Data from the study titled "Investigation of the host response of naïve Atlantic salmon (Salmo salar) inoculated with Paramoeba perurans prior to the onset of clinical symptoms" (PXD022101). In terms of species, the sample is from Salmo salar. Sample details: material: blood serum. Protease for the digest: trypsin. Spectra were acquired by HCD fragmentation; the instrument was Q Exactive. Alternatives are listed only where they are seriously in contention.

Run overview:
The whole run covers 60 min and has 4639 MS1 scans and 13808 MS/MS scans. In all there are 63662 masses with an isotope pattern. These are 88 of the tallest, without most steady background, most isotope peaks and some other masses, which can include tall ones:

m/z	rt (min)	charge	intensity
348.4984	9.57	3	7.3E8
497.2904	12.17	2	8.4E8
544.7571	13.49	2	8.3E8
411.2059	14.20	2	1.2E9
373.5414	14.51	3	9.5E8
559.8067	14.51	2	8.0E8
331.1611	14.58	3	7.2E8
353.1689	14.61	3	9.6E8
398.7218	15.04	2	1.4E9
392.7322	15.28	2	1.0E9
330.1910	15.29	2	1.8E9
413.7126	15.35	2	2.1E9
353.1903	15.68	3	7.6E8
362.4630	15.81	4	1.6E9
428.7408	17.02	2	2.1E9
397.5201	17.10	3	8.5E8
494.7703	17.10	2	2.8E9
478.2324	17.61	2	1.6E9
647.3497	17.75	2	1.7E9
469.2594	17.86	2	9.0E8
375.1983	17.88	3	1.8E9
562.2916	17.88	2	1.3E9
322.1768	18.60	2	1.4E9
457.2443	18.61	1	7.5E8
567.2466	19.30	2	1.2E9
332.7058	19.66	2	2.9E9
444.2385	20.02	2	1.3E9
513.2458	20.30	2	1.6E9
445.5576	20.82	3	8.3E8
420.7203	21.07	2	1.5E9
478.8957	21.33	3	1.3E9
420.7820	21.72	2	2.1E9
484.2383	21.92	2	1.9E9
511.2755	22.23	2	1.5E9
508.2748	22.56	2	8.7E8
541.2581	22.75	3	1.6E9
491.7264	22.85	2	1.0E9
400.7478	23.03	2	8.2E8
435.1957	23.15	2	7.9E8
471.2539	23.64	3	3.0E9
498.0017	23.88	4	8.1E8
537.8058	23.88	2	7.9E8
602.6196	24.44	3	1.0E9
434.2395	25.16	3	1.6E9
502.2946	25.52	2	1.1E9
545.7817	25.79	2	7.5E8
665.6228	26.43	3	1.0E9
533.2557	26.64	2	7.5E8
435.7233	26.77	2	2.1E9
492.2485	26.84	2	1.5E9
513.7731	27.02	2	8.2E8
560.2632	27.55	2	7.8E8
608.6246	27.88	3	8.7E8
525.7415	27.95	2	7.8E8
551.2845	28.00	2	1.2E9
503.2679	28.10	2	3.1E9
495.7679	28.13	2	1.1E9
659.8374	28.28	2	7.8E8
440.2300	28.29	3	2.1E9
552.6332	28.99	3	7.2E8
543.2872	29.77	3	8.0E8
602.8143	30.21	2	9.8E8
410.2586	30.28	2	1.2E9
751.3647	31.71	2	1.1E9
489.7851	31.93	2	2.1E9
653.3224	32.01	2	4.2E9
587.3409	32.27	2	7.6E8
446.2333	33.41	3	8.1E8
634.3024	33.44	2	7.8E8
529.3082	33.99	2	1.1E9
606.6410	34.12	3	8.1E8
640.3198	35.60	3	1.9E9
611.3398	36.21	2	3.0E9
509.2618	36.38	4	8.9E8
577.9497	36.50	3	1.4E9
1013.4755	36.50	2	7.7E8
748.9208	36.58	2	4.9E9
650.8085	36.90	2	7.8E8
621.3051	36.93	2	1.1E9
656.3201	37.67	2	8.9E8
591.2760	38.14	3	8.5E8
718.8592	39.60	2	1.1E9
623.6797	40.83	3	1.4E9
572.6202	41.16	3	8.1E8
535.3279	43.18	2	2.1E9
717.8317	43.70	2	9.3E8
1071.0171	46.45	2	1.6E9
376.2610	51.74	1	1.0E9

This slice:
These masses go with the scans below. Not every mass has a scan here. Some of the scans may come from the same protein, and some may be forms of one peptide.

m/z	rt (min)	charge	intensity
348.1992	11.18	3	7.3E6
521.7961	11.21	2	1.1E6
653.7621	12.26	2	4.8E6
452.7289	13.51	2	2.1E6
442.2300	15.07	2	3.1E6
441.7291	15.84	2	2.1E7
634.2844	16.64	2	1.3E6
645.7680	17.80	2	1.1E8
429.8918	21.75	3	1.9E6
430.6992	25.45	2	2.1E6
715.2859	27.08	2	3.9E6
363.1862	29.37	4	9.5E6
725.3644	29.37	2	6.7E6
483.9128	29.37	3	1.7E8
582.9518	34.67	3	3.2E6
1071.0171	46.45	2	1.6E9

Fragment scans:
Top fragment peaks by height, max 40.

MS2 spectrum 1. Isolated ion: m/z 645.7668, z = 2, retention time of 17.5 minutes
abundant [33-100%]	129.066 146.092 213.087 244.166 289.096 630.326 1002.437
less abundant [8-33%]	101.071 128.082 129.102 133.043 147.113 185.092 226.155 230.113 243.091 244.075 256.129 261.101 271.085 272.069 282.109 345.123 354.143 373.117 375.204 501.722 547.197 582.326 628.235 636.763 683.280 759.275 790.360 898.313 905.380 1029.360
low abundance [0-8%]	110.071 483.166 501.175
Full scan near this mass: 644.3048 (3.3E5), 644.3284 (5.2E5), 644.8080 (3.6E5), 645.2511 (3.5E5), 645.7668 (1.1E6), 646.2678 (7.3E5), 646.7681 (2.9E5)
Peak labels: 244.166 y2; 1002.437 y9; 289.096 b2; 213.087 int. PD; 630.326 y6; 501.722 y9^2+; 373.117 int. C(cam)PD; 272.069 b2-NH3; 226.155 y2-H2O; 790.360 y7; 147.113 y1; 636.763 precursor-H2O^2+; 129.102 y1-H2O; 271.085 b2-H2O; 133.043 imm C(cam); 345.123 int. C(cam)PS; 261.101 a2; 185.092 int. PS; 905.380 y8; 101.071 a1; 375.204 y3; 1029.360 b9-H2O; 256.129 int. PSA; 898.313 b8-H2O; 628.235 int. PDC(cam)PSA; 501.175 b4; 483.166 b4-H2O
Likeliest peptide: QC(cam)PDC(cam)PSAMPK
Estimated confidence: 99%
Protein: Fetuin B (fetub, A0A1S3KK24)

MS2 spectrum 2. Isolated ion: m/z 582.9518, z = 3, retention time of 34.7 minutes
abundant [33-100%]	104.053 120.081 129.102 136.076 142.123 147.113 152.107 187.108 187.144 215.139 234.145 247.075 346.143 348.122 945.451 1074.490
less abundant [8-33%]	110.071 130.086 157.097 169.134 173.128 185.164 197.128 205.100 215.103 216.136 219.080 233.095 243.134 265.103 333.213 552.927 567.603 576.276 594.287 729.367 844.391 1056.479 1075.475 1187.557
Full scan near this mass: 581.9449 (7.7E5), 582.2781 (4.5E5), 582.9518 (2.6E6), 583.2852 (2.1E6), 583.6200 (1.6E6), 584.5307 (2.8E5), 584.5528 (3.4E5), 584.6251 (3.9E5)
Peak labels: 187.144 a2; 215.139 b2; 247.075 int. MD; 234.145 y2; 129.102 y1-H2O; 104.053 imm M; 346.143 int. MDV; 1074.490 y9; 187.108 int. VS; 147.113 y1; 945.451 y8; 348.122 int. TMD; 205.100 int. TM-CO; 130.086 y1-NH3; 333.213 y3; 110.071 imm H; 197.128 b2-H2O; 215.103 int. DV; 729.367 y6; 1187.557 y10; 243.134 int. LE; 594.287 y10^2+; 233.095 int. TM; 219.080 int. MD-CO; 844.391 y7; 1056.479 y9-H2O; 216.136 y2-H2O
Likeliest peptide: LTMDVLETDC(cam)HVVSK
Estimated confidence: 99%
Protein: Fetuin B (fetub, A0A1S3KK24)

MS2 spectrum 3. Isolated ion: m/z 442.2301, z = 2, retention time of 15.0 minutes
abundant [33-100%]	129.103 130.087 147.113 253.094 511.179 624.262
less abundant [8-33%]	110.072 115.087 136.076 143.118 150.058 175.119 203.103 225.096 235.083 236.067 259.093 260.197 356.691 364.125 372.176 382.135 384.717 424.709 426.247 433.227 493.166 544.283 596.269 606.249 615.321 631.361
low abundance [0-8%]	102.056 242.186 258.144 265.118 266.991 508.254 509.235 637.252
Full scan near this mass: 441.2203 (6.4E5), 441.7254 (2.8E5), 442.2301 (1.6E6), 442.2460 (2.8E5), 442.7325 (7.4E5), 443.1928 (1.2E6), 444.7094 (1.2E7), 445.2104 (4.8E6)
Peak labels: 147.113 y1; 130.087 y1-NH3; 253.094 b2; 129.103 y1-H2O; 511.179 b4; 624.262 b5; 110.072 imm H; 384.717 y6^2+; 260.197 y2; 382.135 b3; 631.361 y5; 225.096 a2; 433.227 precursor-H2O^2+; 372.176 int. Q(deam)EI; 493.166 b4-H2O; 364.125 b3-H2O; 235.083 b2-H2O; 606.249 b5-H2O; 259.093 int. Q(deam)E; 596.269 a5; 242.186 y2-H2O; 509.235 int. HQ(deam)EI; 102.056 imm E
Likeliest peptide: DHQ(deam)EILK
Estimated confidence: 99%
Protein: Fetuin B (fetub, A0A1S3KK24)

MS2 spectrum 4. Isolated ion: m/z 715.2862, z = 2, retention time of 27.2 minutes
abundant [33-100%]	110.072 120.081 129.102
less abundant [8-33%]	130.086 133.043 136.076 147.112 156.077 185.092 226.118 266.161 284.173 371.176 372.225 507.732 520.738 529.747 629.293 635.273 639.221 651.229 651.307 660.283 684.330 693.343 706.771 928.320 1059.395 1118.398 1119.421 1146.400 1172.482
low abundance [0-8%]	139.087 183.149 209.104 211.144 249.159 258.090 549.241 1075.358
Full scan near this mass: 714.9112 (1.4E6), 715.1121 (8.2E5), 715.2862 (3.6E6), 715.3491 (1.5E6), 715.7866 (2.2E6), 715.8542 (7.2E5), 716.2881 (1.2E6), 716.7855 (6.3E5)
Peak labels: 110.072 imm H; 129.102 y1-H2O; 120.081 imm F; 1146.400 b9; 371.176 b3; 147.112 y1; 284.173 y2; 133.043 a1; 130.086 y1-NH3; 266.161 y2-H2O; 706.771 precursor-NH3^2+; 1172.482 y9; 639.221 b5; 635.273 y10^2+; 1059.395 y8; 183.149 int. PL-CO; 209.104 int. AH; 258.090 b2; 211.144 int. PL; 1075.358 b8
Likeliest peptide: C(cam)PLMDC(cam)EFAHK plus a sodium ion in place of a proton (+21.982 Da), site not determined
Estimated confidence: 90%
Protein: Fetuin B (fetub, A0A1S3KK24)

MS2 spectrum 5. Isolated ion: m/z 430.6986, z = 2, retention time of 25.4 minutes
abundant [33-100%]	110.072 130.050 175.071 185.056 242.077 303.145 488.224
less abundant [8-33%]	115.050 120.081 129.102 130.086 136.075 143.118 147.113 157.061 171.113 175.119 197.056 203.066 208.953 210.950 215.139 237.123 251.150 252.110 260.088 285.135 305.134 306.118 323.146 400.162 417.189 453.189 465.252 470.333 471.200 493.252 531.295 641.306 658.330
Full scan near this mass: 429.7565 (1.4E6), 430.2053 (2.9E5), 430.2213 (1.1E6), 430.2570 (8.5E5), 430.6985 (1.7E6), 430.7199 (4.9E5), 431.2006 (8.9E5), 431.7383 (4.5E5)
Peak labels: 175.071 a2; 303.145 y2; 242.077 b3-H2O; 110.072 imm H; 185.056 b2-H2O; 488.224 y4; 120.081 imm F; 203.066 b2; 143.118 int. GL-CO; 658.330 y6; 323.146 int. ANH; 260.088 b3; 471.200 y4-NH3; 252.110 int. NH; 417.189 y3; 285.135 y2-H2O; 641.306 y6-NH3; 171.113 int. GL; 400.162 y3-NH3
Likeliest peptide: DSGLANHF
Estimated confidence: 99%
Protein: Fetuin B (fetub, A0A1S3KK24)

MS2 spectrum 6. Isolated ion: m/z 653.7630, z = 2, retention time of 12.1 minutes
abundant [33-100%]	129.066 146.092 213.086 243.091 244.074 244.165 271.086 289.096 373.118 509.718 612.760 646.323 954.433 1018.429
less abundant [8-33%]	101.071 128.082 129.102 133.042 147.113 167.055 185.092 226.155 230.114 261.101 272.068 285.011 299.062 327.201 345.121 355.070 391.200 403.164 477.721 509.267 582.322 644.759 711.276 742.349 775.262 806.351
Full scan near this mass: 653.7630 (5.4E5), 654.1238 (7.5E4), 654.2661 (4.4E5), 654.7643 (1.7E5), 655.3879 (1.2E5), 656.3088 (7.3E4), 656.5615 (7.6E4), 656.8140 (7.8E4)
Against scan 1, the neutral mass is about 15.99 Da heavier. Shared peaks include scan 1's b2, y1 and y2. Moved by the same mass, divided by the ion's charge: scan 1's y3 to 391.200, y6 to 646.323, y7 to 806.351, y9 to 1018.429, y9^2+ to 509.718.
Peak labels: 289.096 b2; 244.165 y2; 954.433 y9-CH4SO; 646.323 y6; 1018.429 y9; 509.718 y9^2+; 373.118 int. C(cam)PD; 271.086 b2-H2O; 272.068 b2-NH3; 582.322 y6-CH4SO; 644.759 precursor-H2O^2+; 806.351 y7; 261.101 a2; 129.102 y1-H2O; 345.121 int. C(cam)PS; 133.042 imm C(cam); 742.349 y7-CH4SO; 403.164 int. PSAM(ox); 226.155 y2-H2O; 101.071 a1; 147.113 y1; 477.721 y9-CH4SO^2+; 327.201 y3-CH4SO; 391.200 y3
Likeliest peptide: QC(cam)PDC(cam)PSAM(ox)PK
Estimated confidence: 99%
Protein: Fetuin B (fetub, A0A1S3KK24)

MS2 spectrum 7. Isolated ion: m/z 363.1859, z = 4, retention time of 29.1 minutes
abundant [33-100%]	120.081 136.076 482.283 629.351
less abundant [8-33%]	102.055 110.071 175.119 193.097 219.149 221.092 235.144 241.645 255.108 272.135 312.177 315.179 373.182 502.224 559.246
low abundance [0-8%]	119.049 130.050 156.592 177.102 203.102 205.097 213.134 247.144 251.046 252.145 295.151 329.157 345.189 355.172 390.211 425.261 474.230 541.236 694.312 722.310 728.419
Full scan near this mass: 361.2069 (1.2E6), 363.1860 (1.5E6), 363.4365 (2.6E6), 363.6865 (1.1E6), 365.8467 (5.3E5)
Peak labels: 136.076 imm Y; 120.081 imm F; 482.283 y4; 629.351 y5; 315.179 y5^2+; 175.119 y1; 193.097 int. GY-CO; 219.149 int. VF-CO; 559.246 b5; 255.108 b2-NH3; 272.135 b2; 312.177 y2; 241.645 y4^2+; 102.055 imm E; 502.224 b4; 110.071 imm H; 221.092 int. GY; 373.182 b3; 425.261 y3; 355.172 b3-H2O; 541.236 b5-H2O; 213.134 y3^2+; 247.144 int. VF; 474.230 a4; 345.189 a3; 728.419 y6; 295.151 y2-NH3; 722.310 b6; 694.312 a6; 156.592 y2^2+; 177.102 int. FG-CO; 205.097 int. FG
Likeliest peptide: DRTEGYVFGLHR
Estimated confidence: 99%
Protein: Fetuin B (fetub, A0A1S3KK24)

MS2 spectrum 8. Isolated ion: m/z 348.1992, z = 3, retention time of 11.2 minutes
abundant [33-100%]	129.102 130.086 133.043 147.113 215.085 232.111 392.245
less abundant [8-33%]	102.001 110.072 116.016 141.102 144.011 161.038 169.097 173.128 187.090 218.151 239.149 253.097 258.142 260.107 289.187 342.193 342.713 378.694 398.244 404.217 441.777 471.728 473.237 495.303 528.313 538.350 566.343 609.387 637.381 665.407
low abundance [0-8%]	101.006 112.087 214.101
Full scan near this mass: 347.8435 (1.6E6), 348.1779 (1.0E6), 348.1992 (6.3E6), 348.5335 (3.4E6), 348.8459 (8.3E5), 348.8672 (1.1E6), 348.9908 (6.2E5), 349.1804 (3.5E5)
Peak labels: 232.111 a2; 129.102 y1-H2O; 147.113 y1; 130.086 y1-NH3; 392.245 y8^2+; 133.043 a1; 218.151 y2; 441.777 y9^2+; 141.102 int. PA-CO; 528.313 y6; 289.187 y3; 260.107 b2; 169.097 int. PA; 342.713 y7^2+; 342.193 precursor-H2O^3+; 258.142 b4^2+; 404.217 b8-H2O^2+; 112.087 imm R-NH3
Likeliest peptide: C(cam)VVRPAAAAK
Estimated confidence: 99%
Protein: Fetuin B (fetub, A0A1S3KK24)

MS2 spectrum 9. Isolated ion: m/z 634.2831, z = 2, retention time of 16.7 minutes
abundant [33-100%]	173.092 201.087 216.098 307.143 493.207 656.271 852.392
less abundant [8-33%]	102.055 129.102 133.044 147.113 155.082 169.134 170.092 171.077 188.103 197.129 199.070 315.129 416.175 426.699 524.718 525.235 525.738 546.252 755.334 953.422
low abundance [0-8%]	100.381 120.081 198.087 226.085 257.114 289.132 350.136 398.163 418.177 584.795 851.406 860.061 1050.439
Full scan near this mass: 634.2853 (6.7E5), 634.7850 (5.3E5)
Peak labels: 852.392 y7; 201.087 b2; 173.092 a2; 656.271 y5; 216.098 int. NT; 493.207 y4; 307.143 y2; 188.103 int. NT-CO; 129.102 y1-H2O; 315.129 b3; 169.134 int. PV-CO; 102.055 imm E; 197.129 int. PV; 147.113 y1; 546.252 int. PVYGQ(deam); 525.235 y9-H2O^2+; 755.334 y6; 133.044 imm C(cam); 426.699 y7^2+; 416.175 b4; 198.087 int. NT-H2O; 398.163 b4-H2O; 418.177 y3-H2O; 289.132 y2-H2O; 350.136 int. YGQ(deam)
Likeliest peptide: AENTPVYGQ(deam)C(cam)K
Estimated confidence: 98%
Protein: Fetuin B (fetub, A0A1S3KK24)

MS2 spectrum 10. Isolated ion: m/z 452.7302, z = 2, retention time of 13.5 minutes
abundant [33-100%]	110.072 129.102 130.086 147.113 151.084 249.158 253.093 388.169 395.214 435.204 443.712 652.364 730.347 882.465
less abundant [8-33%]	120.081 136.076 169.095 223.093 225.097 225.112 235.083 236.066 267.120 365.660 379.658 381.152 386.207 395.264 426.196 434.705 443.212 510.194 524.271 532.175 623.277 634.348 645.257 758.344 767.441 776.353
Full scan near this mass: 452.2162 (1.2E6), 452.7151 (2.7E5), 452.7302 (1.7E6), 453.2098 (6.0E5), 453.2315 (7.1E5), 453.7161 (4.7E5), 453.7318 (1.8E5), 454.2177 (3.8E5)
Relative to scan 3, this peptide measures about 21.00 Da heavier. Recurring here: that scan's b2 and y1. Moved by the same mass, divided by the ion's charge: that scan's b4 to 532.175, b5 to 645.257, y5 to 652.364, y6^2+ to 395.214.
Peak labels: 129.102 y1-H2O; 147.113 y1; 253.093 b2; 130.086 y1-NH3; 395.214 y6^2+; 652.364 y5; 110.072 imm H; 730.347 a6; 532.175 b4; 645.257 b5; 758.344 b6; 235.083 b2-H2O; 386.207 y6-H2O^2+; 225.097 a2; 634.348 y5-H2O; 381.152 b3
Likeliest peptide: DHQEILK with a sodium ion in place of a proton (+21.982 Da) (unlocalised)
Estimated confidence: 90%
Protein: Fetuin B (fetub, A0A1S3KK24)

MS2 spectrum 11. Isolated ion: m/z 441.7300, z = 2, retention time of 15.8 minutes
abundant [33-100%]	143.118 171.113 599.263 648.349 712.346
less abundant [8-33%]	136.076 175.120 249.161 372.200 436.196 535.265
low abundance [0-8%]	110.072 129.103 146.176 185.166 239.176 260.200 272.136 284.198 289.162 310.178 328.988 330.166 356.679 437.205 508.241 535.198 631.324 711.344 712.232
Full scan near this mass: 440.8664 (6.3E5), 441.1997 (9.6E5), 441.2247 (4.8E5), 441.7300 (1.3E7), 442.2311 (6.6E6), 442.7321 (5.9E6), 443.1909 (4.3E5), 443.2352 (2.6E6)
Peak labels: 143.118 a2; 648.349 y5-CH4SO; 599.263 y4; 171.113 b2; 712.346 y5; 535.265 y4-CH4SO; 436.196 y3; 136.076 imm Y; 175.120 y1; 372.200 y3-CH4SO; 272.136 y2-NH3; 289.162 y2; 284.198 b3; 356.679 y5^2+
Likeliest peptide: AVIYM(ox)NR
Estimated confidence: 99%
Protein: Fetuin B (fetub, A0A1S3KK24)

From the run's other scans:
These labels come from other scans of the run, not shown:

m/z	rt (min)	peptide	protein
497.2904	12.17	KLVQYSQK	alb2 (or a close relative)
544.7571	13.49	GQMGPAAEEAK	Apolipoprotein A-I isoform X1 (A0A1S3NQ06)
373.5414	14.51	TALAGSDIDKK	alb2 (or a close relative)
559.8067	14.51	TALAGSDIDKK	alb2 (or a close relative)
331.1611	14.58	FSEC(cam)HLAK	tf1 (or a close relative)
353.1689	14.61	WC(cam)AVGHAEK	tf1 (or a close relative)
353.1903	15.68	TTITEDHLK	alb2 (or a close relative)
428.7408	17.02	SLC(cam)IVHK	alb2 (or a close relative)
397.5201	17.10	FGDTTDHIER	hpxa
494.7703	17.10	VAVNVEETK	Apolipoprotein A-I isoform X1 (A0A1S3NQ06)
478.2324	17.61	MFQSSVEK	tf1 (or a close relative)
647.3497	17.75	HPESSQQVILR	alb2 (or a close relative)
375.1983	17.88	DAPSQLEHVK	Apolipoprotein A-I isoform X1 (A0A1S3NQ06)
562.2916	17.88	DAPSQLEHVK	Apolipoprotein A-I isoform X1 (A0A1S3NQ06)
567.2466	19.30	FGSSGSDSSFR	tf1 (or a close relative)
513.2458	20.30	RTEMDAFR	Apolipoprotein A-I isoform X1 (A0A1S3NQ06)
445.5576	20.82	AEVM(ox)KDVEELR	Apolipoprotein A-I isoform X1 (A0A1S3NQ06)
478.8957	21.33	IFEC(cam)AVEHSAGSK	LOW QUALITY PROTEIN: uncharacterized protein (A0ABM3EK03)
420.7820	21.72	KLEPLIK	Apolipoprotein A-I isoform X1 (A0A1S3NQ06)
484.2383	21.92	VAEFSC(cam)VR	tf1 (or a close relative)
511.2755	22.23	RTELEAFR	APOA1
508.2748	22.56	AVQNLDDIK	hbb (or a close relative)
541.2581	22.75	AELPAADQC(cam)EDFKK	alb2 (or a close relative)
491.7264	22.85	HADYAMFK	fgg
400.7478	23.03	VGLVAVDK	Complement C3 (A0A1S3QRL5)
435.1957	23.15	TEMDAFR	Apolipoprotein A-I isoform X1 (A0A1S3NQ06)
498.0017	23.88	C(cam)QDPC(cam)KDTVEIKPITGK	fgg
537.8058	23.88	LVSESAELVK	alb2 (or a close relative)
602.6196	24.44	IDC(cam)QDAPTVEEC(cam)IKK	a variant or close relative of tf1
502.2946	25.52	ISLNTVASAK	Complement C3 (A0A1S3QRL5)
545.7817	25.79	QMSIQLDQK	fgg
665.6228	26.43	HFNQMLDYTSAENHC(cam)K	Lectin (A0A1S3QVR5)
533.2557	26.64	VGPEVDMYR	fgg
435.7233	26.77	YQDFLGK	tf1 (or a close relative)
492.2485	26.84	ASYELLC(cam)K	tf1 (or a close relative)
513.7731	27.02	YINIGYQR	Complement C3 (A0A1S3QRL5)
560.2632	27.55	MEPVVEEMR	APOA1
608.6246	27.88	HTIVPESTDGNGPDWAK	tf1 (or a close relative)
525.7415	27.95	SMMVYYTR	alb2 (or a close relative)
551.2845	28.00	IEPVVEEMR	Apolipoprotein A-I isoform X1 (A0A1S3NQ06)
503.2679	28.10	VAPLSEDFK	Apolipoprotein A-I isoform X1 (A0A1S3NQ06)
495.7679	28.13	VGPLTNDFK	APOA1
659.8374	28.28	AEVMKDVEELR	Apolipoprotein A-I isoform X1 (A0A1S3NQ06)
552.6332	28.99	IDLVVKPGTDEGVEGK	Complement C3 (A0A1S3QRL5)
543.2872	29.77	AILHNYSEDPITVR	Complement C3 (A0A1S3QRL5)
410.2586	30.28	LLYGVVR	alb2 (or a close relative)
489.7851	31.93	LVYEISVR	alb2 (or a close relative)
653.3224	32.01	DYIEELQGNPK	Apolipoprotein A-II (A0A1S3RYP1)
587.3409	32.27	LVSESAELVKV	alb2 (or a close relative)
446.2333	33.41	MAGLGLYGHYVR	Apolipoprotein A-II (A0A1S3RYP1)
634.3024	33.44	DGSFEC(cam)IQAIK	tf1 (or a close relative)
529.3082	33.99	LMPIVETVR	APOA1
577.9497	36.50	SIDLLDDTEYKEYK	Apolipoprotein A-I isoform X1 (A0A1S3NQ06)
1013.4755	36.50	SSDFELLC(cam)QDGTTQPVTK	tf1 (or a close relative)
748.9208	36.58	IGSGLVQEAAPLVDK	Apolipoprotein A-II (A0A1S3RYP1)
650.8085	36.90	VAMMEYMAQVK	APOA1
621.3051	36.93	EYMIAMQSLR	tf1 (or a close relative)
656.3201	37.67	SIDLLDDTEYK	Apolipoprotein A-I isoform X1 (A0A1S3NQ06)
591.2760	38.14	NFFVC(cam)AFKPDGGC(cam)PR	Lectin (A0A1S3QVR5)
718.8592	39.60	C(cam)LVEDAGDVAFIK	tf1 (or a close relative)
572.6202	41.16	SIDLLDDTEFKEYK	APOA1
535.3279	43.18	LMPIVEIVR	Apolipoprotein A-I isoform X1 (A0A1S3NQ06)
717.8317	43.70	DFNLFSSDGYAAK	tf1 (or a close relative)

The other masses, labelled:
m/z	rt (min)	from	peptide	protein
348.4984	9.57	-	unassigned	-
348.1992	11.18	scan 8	C(cam)VVRPAAAAK	fetub
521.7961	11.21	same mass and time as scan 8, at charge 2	C(cam)VVRPAAAAK	fetub
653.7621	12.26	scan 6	QC(cam)PDC(cam)PSAM(ox)PK	fetub
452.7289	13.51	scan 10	DHQEILK with a sodium ion in place of a proton (+21.982 Da); the site is not settled	fetub
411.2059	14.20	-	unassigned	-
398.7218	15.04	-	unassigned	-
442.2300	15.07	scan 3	DHQ(deam)EILK	fetub
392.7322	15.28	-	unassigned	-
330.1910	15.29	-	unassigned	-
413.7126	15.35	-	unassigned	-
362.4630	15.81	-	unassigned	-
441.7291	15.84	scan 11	AVIYM(ox)NR	fetub
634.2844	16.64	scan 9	AENTPVYGQ(deam)C(cam)K	fetub
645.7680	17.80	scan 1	QC(cam)PDC(cam)PSAMPK	fetub
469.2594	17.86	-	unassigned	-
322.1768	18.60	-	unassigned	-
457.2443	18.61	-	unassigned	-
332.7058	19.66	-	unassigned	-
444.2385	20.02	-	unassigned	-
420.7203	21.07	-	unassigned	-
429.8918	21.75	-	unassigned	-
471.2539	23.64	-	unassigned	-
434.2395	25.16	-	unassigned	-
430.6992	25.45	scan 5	DSGLANHF	fetub
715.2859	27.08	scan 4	C(cam)PLMDC(cam)EFAHK + a sodium ion in place of a proton (+21.982 Da) (site open)	fetub
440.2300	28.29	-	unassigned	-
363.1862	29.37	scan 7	DRTEGYVFGLHR	fetub
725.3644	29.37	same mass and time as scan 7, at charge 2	DRTEGYVFGLHR	fetub
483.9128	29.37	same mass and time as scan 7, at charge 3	DRTEGYVFGLHR	fetub
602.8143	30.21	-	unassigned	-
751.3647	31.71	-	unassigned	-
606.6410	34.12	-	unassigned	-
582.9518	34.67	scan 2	LTMDVLETDC(cam)HVVSK	fetub
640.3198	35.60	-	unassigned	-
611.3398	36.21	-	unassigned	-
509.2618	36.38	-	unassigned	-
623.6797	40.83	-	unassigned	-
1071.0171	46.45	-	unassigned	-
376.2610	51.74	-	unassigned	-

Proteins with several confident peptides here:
- Scans 1, 2, 3, 4, 5, 6, 7, 8, 9, 10 and 11: 9 peptides of Fetuin B (fetub, A0A1S3KK24). These scans cover residues 48-59, 77-91, 102-119, 131-140, 144-161, 173-180 and 221-231 of its 515 residues.